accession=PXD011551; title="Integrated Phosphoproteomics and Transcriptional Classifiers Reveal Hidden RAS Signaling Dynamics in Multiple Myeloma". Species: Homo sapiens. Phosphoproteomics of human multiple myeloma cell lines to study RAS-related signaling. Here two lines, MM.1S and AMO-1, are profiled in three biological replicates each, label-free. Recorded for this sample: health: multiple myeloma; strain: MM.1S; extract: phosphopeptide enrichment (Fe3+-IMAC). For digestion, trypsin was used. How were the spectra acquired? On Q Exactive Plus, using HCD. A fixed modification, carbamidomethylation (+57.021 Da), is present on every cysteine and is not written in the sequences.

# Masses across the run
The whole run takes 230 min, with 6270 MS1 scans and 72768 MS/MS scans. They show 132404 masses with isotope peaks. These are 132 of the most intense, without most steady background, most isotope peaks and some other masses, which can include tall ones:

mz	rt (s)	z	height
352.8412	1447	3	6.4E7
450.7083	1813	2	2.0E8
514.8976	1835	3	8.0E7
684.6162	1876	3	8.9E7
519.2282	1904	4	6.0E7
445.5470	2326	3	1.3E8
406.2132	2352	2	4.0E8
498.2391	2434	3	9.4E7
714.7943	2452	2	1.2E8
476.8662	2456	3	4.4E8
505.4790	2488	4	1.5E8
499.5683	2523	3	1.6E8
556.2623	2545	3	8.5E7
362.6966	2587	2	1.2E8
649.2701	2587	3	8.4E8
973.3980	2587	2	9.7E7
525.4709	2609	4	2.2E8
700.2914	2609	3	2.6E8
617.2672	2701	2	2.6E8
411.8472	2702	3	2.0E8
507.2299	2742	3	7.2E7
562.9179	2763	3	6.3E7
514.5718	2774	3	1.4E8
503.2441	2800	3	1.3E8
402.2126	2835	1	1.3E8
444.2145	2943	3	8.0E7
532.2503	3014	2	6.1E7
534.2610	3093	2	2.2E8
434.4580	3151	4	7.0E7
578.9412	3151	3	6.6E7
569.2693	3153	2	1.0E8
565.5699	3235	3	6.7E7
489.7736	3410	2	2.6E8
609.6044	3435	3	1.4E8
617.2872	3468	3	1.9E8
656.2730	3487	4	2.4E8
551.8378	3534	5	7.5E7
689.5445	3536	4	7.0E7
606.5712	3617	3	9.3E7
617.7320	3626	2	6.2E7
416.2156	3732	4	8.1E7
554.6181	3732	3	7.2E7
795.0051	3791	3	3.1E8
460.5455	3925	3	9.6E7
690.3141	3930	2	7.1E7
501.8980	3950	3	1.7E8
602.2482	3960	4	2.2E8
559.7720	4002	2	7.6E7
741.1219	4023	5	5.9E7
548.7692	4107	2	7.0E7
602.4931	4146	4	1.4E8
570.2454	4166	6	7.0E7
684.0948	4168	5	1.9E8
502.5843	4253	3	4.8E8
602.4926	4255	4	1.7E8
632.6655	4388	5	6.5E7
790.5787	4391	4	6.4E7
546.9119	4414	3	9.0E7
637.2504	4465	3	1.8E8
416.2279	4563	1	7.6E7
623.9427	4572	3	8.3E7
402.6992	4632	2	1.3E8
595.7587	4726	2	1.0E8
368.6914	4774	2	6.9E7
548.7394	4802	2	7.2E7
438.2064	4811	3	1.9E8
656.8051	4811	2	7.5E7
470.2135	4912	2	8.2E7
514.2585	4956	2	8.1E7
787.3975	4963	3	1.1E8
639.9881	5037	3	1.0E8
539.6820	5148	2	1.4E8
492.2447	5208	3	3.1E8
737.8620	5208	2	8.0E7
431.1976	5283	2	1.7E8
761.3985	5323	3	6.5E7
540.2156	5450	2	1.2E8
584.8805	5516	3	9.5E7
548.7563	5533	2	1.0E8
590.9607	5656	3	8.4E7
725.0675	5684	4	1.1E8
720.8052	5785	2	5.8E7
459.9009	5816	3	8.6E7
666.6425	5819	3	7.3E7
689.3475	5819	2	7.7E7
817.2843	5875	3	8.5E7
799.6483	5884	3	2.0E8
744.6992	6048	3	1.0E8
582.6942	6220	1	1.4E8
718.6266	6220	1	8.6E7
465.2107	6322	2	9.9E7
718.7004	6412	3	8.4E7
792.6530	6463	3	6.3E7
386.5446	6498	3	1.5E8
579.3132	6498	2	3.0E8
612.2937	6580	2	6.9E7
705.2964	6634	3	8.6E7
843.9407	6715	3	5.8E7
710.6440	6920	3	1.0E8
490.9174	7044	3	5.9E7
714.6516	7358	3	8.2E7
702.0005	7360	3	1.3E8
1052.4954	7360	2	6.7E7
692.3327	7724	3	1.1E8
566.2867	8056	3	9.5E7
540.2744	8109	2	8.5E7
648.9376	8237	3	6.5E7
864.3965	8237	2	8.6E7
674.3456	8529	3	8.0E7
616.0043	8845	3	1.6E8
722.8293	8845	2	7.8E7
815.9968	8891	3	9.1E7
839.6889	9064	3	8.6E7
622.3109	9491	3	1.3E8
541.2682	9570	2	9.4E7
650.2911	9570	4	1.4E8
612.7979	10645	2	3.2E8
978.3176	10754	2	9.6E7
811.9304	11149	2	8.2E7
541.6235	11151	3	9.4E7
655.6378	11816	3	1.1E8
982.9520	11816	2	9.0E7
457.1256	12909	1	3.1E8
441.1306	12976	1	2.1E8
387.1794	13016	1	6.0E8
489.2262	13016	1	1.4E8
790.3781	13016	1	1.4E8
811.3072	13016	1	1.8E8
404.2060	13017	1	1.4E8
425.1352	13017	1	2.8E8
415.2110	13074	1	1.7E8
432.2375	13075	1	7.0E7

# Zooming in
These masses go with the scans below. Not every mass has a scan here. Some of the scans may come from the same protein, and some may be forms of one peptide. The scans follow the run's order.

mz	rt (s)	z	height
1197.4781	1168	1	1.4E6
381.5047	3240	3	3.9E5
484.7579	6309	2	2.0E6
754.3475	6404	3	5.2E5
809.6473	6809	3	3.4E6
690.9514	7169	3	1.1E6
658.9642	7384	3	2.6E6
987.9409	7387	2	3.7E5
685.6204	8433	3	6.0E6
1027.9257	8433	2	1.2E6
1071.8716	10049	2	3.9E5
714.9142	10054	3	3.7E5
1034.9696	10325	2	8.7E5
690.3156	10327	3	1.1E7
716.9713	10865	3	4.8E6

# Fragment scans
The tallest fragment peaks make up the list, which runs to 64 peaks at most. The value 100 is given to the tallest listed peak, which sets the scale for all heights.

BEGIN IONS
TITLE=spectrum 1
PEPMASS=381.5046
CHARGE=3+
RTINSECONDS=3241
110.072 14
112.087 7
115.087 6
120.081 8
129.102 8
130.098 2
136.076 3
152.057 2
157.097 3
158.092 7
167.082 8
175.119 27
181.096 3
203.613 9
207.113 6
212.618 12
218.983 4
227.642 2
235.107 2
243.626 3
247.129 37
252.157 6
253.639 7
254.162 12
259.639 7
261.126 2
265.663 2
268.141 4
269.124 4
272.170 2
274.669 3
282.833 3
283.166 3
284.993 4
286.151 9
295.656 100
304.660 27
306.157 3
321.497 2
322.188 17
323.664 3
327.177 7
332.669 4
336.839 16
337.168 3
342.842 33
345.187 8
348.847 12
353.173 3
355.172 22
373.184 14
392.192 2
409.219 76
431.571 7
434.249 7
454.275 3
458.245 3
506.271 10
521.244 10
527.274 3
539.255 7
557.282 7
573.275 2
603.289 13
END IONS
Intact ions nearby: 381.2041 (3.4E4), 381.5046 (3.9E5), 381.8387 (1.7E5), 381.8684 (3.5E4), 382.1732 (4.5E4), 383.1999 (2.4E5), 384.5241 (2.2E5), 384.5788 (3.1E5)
Call: ERSPS[+79.9663]PSFR
Assignment confidence: 65%
Alternative assignments: ERS[+79.9663]PSPSFR, 35%
Localization is not certain.
From: Choline-phosphate cytidylyltransferase A (PCYT1A, P49585)
Interpreted peaks for the first candidate:
- imm R-NH3, 112.087
- imm F, 120.081
- y1-NH3, 158.092
- y1, 175.119
- y4 2+, 253.639
- b2-H2O, 268.141
- b2-NH3, 269.124
- b2, 286.151
- y2, 322.188
- a3, 345.187
- parent-H3PO4 3+, 348.847
- b3-H2O, 355.172
- b3, 373.184
- y3-NH3, 392.192
- y3, 409.219
- y8-H3PO4 2+, 458.245
- y4, 506.271
- b5-H3PO4, 539.255

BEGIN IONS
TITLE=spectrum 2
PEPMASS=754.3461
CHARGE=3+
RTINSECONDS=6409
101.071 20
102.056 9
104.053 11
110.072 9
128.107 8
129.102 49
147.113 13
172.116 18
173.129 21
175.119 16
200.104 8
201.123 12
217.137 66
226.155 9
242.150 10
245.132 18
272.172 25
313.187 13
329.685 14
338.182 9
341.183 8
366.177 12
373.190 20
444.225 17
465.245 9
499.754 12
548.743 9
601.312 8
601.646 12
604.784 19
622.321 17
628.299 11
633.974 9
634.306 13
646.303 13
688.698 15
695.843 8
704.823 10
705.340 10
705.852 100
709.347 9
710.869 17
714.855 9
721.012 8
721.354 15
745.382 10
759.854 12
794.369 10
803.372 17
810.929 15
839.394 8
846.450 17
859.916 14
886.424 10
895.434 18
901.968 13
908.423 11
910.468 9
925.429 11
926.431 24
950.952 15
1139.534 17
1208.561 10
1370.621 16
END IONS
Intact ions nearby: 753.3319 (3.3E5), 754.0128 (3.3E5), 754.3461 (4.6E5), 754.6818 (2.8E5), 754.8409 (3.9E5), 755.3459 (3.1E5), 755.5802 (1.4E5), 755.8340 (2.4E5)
Call: MLQAISPKQS[+79.9663]PSSS[+79.9663]PTRER as its M+1 isotope
Assignment confidence: 50%
Alternative assignments: MLQAISPKQS[+79.9663]PSS[+79.9663]SPTRER as its M+1 isotope, 20%; MLQAISPKQS[+79.9663]PS[+79.9663]SSPTRER as its M+1 isotope, 15%
Localization is not certain.
From: Choline-phosphate cytidylyltransferase A (PCYT1A, P49585)
Interpreted peaks for the first candidate:
- imm Q, 101.071
- imm E, 102.056
- imm M, 104.053
- y1, 175.119
- a2, 217.137
- b2, 245.132
- LQA internal, 313.187
- y5 2+, 329.685
- b3, 373.190
- b4, 444.225
- y9-H3PO4 2+, 499.754
- y9 2+, 548.743
- parent-H3PO4 3+, 721.354
- y13-H3PO4 2+, 759.854
- y14-H3PO4 2+, 803.372
- y15-H3PO4 2+, 859.916
- y16-H3PO4 2+, 895.434

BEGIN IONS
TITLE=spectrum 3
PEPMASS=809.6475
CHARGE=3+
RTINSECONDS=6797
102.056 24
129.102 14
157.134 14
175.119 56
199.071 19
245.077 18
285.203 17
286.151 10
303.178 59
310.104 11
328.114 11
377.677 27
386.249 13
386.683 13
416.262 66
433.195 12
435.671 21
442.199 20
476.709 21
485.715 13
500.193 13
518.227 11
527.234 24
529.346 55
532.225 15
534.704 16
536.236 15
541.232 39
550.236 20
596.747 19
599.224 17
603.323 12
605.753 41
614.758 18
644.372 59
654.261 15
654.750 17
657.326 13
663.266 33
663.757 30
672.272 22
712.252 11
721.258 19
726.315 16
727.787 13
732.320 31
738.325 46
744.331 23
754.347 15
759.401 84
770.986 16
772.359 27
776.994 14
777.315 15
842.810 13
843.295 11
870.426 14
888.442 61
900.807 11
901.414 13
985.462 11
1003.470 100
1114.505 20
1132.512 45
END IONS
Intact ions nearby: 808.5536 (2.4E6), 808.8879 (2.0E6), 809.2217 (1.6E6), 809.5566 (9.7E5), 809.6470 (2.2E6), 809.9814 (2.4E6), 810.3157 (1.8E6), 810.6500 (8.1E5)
Call: RKTS[+79.9663]SDDES[+79.9663]EEDEDDLLQR
Assignment confidence: 50%
Alternative assignments: RKTSS[+79.9663]DDES[+79.9663]EEDEDDLLQR, 35%; RKT[+79.9663]SSDDES[+79.9663]EEDEDDLLQR, 10%
Localization is not certain.
From: U3 small nucleolar RNA-associated protein 18 homolog (UTP18, Q9Y5J1)
Interpreted peaks for the first candidate:
- imm E, 102.056
- y1, 175.119
- DE internal, 245.077
- b2, 285.203
- y2-NH3, 286.151
- y2, 303.178
- b3, 386.249
- b7-H3PO4 2+, 386.683
- y3, 416.262
- b7 2+, 435.671
- b8 2+, 500.193
- y4, 529.346
- b9-H3PO4 2+, 534.704
- b10-H3PO4 2+, 599.224
- y5, 644.372
- b6-H3PO4, 657.326
- b12-H3PO4 2+, 721.258
- y6, 759.401
- b7-H3PO4, 772.359
- parent-H3PO4 3+, 776.994
- b14-H3PO4 2+, 843.295
- y7-H2O, 870.426
- y7, 888.442
- b15-H3PO4 2+, 900.807
- y8-H2O, 985.462
- y8, 1003.470
- y9-H2O, 1114.505
- y9, 1132.512

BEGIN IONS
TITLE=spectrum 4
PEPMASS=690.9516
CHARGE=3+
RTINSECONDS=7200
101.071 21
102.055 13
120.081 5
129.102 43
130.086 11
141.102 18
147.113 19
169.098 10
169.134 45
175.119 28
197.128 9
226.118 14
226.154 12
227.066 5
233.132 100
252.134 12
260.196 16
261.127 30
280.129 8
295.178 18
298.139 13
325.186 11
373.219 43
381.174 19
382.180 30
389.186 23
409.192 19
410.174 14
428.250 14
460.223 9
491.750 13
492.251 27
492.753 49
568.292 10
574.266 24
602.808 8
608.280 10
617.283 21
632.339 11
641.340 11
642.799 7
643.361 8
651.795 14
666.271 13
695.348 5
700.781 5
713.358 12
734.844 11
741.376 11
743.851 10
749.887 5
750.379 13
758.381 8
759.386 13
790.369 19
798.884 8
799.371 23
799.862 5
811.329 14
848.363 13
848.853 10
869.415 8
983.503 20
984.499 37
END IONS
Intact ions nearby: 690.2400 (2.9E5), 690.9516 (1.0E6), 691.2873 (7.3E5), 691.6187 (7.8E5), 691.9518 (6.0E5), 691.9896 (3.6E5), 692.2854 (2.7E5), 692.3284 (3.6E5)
Call: M[+15.9949]LQAIS[+79.9663]PKQS[+79.9663]PSSS[+79.9663]PTR
Assignment confidence: 65%
Alternative assignments: M[+15.9949]LQAIS[+79.9663]PKQS[+79.9663]PS[+79.9663]SSPTR, 15%; M[+15.9949]LQAIS[+79.9663]PKQS[+79.9663]PSS[+79.9663]SPTR, 15%
Localization is not certain.
From: Choline-phosphate cytidylyltransferase A (PCYT1A, P49585)
Interpreted peaks for the first candidate:
- imm Q, 101.071
- y1, 175.119
- b2-CH4SO, 197.128
- a2, 233.132
- b2, 261.127
- b3-CH4SO, 325.186
- y3, 373.219
- b3, 389.186
- b4, 460.223
- y11-H3PO4 2+, 617.283
- y11 2+, 666.271
- y12-H3PO4 2+, 700.781
- y7-H3PO4, 713.358
- y7, 811.329

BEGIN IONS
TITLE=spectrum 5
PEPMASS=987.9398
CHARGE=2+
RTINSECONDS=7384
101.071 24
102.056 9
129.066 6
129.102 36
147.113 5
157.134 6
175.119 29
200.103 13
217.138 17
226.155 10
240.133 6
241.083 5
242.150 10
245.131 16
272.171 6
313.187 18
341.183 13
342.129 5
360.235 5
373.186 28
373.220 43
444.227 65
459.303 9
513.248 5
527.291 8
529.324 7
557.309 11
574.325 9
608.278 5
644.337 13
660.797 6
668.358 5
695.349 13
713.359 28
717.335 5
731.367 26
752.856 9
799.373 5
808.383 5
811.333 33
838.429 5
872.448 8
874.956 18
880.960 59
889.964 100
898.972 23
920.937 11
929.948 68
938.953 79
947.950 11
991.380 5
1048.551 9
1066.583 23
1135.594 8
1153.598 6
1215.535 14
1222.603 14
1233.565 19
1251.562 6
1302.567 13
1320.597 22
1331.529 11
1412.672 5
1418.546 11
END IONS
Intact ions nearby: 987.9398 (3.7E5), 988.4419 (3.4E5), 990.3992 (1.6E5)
Call: MLQAISPKQS[+79.9663]PSSS[+79.9663]PTR
Assignment confidence: 80%
Alternative assignments: MLQAISPKQS[+79.9663]PS[+79.9663]SSPTR, 10%; MLQAISPKQS[+79.9663]PSS[+79.9663]SPTR, 5%
Localization is not certain.
From: Choline-phosphate cytidylyltransferase A (PCYT1A, P49585)
Interpreted peaks for the first candidate:
- imm Q, 101.071
- y1, 175.119
- QA internal, 200.103
- a2, 217.138
- PK internal, 226.155
- LQ internal, 242.150
- b2, 245.131
- LQA internal, 313.187
- b3, 373.186
- y3, 373.220
- b4, 444.227
- b5, 557.309
- b6, 644.337
- y12-H3PO4 2+, 660.797
- y7-H3PO4, 713.359
- y13-H3PO4 2+, 717.335
- b14-H3PO4 2+, 752.856
- y7, 811.333
- parent-H3PO4 2+, 938.953
- b10-H3PO4, 1066.583
- y11-H3PO4, 1233.565
- y12-H3PO4, 1320.597
- y11, 1331.529
- y12, 1418.546

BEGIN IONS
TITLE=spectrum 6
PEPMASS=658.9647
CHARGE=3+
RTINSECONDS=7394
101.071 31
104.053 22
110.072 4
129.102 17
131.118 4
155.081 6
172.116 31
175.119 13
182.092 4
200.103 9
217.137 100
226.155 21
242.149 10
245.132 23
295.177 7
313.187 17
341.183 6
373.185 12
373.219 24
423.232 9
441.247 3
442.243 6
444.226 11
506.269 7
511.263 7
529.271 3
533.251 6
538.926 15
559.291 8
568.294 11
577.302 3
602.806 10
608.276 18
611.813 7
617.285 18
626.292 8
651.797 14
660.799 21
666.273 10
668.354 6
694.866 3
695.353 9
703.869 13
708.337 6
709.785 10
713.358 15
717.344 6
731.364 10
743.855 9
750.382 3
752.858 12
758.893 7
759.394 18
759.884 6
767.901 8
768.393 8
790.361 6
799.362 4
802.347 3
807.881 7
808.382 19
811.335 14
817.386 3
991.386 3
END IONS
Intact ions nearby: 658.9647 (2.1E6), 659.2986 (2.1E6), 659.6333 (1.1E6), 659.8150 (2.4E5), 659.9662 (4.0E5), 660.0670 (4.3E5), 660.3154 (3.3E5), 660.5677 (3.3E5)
Call: MLQAISPKQS[+79.9663]PSSS[+79.9663]PTR
Assignment confidence: 80%
Alternative assignments: MLQAIS[+79.9663]PKQSPSSS[+79.9663]PTR, 15%
Localization is not certain.
From: Choline-phosphate cytidylyltransferase A (PCYT1A, P49585)
Interpreted peaks for the first candidate:
- imm Q, 101.071
- imm M, 104.053
- y1, 175.119
- QA internal, 200.103
- a2, 217.137
- PK internal, 226.155
- LQ internal, 242.149
- b2, 245.132
- LQA internal, 313.187
- y3, 373.219
- SPKQ internal, 441.247
- y4-H3PO4, 442.243
- b4, 444.226
- y5-H3PO4, 529.271
- y11-H3PO4 2+, 617.285
- y12-H3PO4 2+, 660.799
- y11 2+, 666.273
- y12 2+, 709.785
- y7-H3PO4, 713.358
- y13-H3PO4 2+, 717.344
- y7, 811.335

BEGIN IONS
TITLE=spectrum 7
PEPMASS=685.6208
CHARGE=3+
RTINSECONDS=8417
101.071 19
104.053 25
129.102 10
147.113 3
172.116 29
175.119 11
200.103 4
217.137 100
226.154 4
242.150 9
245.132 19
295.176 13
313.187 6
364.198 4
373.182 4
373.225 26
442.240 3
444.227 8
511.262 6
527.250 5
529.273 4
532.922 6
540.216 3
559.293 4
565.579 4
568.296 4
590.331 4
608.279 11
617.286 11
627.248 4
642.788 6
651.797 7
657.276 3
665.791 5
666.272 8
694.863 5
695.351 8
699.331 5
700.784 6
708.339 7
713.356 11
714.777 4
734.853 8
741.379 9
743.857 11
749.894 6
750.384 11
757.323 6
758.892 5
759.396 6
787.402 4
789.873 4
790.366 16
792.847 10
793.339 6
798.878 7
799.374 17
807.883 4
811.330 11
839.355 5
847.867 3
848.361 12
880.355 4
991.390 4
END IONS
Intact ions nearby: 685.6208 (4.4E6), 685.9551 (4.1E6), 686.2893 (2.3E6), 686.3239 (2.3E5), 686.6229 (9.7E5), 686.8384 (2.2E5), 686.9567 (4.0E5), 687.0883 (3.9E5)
Call: MLQAIS[+79.9663]PKQS[+79.9663]PSSS[+79.9663]PTR
Assignment confidence: 95%
Alternative assignments: none close
From: Choline-phosphate cytidylyltransferase A (PCYT1A, P49585)
Interpreted peaks:
- imm Q, 101.071
- imm M, 104.053
- y1, 175.119
- QA internal, 200.103
- a2, 217.137
- PK internal, 226.154
- LQ internal, 242.150
- b2, 245.132
- LQA internal, 313.187
- y4-H3PO4, 442.240
- b4, 444.227
- y5-H3PO4, 529.273
- y4, 540.216
- y11-H3PO4 2+, 617.286
- y5, 627.248
- y11 2+, 666.272
- y12-H3PO4 2+, 700.784
- y7-H3PO4, 713.356
- y13-H3PO4 2+, 757.323
- y14-H3PO4 2+, 792.847
- y7, 811.330
- y8-H3PO4, 880.355

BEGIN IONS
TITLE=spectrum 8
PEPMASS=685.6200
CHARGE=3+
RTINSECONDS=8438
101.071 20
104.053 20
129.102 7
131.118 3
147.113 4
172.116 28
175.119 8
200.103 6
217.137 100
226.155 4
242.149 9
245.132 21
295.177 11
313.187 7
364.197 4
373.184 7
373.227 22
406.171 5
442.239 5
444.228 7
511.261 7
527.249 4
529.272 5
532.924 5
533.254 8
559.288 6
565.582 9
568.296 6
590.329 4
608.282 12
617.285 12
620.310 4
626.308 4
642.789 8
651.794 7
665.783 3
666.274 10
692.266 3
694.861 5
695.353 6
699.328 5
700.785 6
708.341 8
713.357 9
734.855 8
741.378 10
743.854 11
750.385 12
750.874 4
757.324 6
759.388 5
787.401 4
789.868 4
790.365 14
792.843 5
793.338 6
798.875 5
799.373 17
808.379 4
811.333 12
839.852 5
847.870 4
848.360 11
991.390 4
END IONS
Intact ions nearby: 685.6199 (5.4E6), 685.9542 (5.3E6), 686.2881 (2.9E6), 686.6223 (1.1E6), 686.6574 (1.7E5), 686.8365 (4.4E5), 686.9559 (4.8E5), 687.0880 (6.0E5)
The same precursor as scan 7 and at about the same time. The peaks in common include scan 7's b2, b4, y1, y7 and y11 2+.
Call: MLQAIS[+79.9663]PKQS[+79.9663]PSSS[+79.9663]PTR
Assignment confidence: 95%
Alternative assignments: none close
From: Choline-phosphate cytidylyltransferase A (PCYT1A, P49585)
Interpreted peaks:
- imm Q, 101.071
- imm M, 104.053
- y1, 175.119
- QA internal, 200.103
- a2, 217.137
- PK internal, 226.155
- LQ internal, 242.149
- b2, 245.132
- LQA internal, 313.187
- y7 2+, 406.171
- y4-H3PO4, 442.239
- b4, 444.228
- y5-H3PO4, 529.272
- y11-H3PO4 2+, 617.285
- y11 2+, 666.274
- y12-H3PO4 2+, 700.785
- y7-H3PO4, 713.357
- y13-H3PO4 2+, 757.324
- y7, 811.333

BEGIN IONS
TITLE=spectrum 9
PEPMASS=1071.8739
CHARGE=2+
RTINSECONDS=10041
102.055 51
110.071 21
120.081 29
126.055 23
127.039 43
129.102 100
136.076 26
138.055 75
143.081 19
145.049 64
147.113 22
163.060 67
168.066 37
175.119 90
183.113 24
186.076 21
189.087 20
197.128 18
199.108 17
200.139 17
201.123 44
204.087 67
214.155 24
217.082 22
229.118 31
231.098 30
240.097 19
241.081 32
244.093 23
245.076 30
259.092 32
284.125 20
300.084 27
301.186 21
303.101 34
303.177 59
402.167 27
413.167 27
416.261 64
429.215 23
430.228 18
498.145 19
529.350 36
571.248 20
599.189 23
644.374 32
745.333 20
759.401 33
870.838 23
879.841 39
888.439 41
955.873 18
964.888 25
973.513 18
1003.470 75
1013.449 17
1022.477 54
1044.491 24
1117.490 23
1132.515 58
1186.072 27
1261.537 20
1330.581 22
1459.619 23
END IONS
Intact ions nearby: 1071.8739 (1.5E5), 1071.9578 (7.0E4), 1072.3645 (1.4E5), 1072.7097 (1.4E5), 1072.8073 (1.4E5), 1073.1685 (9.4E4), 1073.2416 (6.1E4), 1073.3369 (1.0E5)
Call: TSS[+79.9663]DDES[+79.9663]EEDEDDLLQR
Assignment confidence: 90%
Alternative assignments: TS[+79.9663]SDDES[+79.9663]EEDEDDLLQR, 10%
Localization is not certain.
From: U3 small nucleolar RNA-associated protein 18 homolog (UTP18, Q9Y5J1)
Interpreted peaks for the first candidate:
- imm E, 102.055
- y1, 175.119
- b2, 189.087
- y2, 303.177
- y3, 416.261
- y4, 529.350
- y5, 644.374
- y6, 759.401
- y7, 888.439
- y8, 1003.470
- y9, 1132.515
- y11-H3PO4, 1330.581
- y12-H3PO4, 1459.619

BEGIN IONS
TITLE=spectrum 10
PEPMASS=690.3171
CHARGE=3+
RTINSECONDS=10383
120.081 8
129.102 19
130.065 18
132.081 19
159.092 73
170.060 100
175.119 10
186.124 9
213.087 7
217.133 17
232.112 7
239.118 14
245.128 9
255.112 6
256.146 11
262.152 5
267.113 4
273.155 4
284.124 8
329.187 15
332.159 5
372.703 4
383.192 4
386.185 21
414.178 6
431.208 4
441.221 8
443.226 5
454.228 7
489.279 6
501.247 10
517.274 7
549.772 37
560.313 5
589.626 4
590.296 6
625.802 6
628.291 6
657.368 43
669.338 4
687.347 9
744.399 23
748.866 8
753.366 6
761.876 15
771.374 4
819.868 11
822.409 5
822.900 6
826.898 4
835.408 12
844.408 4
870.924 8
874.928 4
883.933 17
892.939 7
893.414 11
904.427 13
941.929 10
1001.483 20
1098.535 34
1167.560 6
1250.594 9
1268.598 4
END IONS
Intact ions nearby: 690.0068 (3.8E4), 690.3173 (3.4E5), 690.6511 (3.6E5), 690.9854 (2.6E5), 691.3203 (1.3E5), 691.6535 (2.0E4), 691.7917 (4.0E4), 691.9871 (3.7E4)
Call: WPFSGKTS[+79.9663]PPCSPANLSR
Assignment confidence: 95%
Alternative assignments: none close
From: Choline-phosphate cytidylyltransferase A (PCYT1A, P49585)
Interpreted peaks:
- imm F, 120.081
- imm W, 159.092
- y1, 175.119
- GK internal, 186.124
- y2-NH3, 245.128
- a2, 256.146
- y2, 262.152
- SGK internal, 273.155
- y6 2+, 329.187
- PFS internal, 332.159
- y7 2+, 372.703
- b3, 431.208
- y4, 489.279
- y9 2+, 501.247
- PFSGK internal, 517.274
- y10 2+, 549.772
- y5, 560.313
- y17 3+, 628.291
- y6, 657.368
- y7, 744.399
- y15 2+, 819.868
- y16-H3PO4 2+, 844.408
- y17-H3PO4 2+, 892.939
- y8, 904.427
- y17 2+, 941.929
- y9, 1001.483
- y10, 1098.535
- y11-H3PO4, 1167.560
- y12-H3PO4, 1268.598

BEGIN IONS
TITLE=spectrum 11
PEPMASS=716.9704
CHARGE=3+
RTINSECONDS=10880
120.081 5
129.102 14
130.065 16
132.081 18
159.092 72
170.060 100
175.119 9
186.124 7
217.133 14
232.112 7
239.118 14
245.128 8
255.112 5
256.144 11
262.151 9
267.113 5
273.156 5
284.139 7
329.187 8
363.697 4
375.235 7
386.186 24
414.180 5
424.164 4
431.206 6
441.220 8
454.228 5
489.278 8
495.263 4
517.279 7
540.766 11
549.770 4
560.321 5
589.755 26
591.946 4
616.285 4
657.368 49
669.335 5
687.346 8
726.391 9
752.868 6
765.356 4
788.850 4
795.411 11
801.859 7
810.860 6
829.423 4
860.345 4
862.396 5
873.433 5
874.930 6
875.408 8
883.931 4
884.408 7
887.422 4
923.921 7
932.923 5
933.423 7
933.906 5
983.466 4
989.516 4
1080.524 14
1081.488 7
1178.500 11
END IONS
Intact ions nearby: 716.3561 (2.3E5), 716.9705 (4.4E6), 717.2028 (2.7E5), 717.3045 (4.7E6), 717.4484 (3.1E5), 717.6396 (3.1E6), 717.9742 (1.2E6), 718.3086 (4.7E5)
Against scan 10, this peptide measures about 79.96 Da heavier. The peaks in common include that scan's b3, y1, y2, y4, y6 and y6 2+. Shifted by that mass, divided by the ion's charge: that scan's y10 to 1178.500, y10 2+ to 589.755.
Call: WPFSGKTS[+79.9663]PPCS[+79.9663]PANLSR
Assignment confidence: 80%
Alternative assignments: WPFS[+79.9663]GKTSPPCS[+79.9663]PANLSR, 10%; WPFSGKT[+79.9663]SPPCS[+79.9663]PANLSR, 5%
Localization is not certain.
From: Choline-phosphate cytidylyltransferase A (PCYT1A, P49585)
Interpreted peaks for the first candidate:
- imm F, 120.081
- imm W, 159.092
- y1, 175.119
- GK internal, 186.124
- PF-CO internal, 217.133
- PF internal, 245.128
- a2, 256.144
- y2, 262.151
- SGK internal, 273.156
- b2, 284.139
- y6 2+, 329.187
- y7-H3PO4 2+, 363.697
- y3, 375.235
- b3, 431.206
- y4, 489.278
- PFSGK internal, 517.279
- y10-H3PO4 2+, 540.766
- y10 2+, 589.755
- y6, 657.368
- y7-H3PO4, 726.391
- y15-H3PO4 2+, 810.860
- b8-H3PO4, 873.433
- y17-H3PO4 2+, 932.923
- y17-H3PO4 2+ isotope, 933.423
- y9-H3PO4, 983.466
- y10-H3PO4, 1080.524
- y10, 1178.500

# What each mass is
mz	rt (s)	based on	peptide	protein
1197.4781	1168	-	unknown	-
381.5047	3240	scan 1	ERSPS[+79.9663]PSFR (site uncertain)	PCYT1A
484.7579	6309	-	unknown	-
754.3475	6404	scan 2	MLQAISPKQS[+79.9663]PSSS[+79.9663]PTRER as its M+1 isotope (site uncertain)	PCYT1A
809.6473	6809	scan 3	RKTS[+79.9663]SDDES[+79.9663]EEDEDDLLQR (site uncertain)	UTP18
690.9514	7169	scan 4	M[+15.9949]LQAIS[+79.9663]PKQS[+79.9663]PSSS[+79.9663]PTR (site uncertain)	PCYT1A
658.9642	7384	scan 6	MLQAISPKQS[+79.9663]PSSS[+79.9663]PTR (site uncertain)	PCYT1A
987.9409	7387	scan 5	MLQAISPKQS[+79.9663]PSSS[+79.9663]PTR (site uncertain)	PCYT1A
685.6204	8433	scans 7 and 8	MLQAIS[+79.9663]PKQS[+79.9663]PSSS[+79.9663]PTR	PCYT1A
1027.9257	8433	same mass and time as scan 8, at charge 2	MLQAIS[+79.9663]PKQS[+79.9663]PSSS[+79.9663]PTR	PCYT1A
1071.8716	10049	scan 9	TSS[+79.9663]DDES[+79.9663]EEDEDDLLQR (site uncertain)	UTP18
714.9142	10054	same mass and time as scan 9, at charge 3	TSS[+79.9663]DDES[+79.9663]EEDEDDLLQR (site uncertain)	UTP18
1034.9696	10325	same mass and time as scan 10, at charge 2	WPFSGKTS[+79.9663]PPCSPANLSR	PCYT1A
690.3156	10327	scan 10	WPFSGKTS[+79.9663]PPCSPANLSR	PCYT1A
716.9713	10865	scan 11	WPFSGKTS[+79.9663]PPCS[+79.9663]PANLSR (site uncertain)	PCYT1A

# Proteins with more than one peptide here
- Scans 1, 2, 4, 5, 6, 7, 8, 10 and 11: 4 peptides of Choline-phosphate cytidylyltransferase A (PCYT1A, P49585). These scans cover residues 310-353 of its 367 residues.
- Scans 3 and 9: 2 peptides of U3 small nucleolar RNA-associated protein 18 homolog (UTP18, Q9Y5J1). These scans cover residues 202-220 of its 556 residues.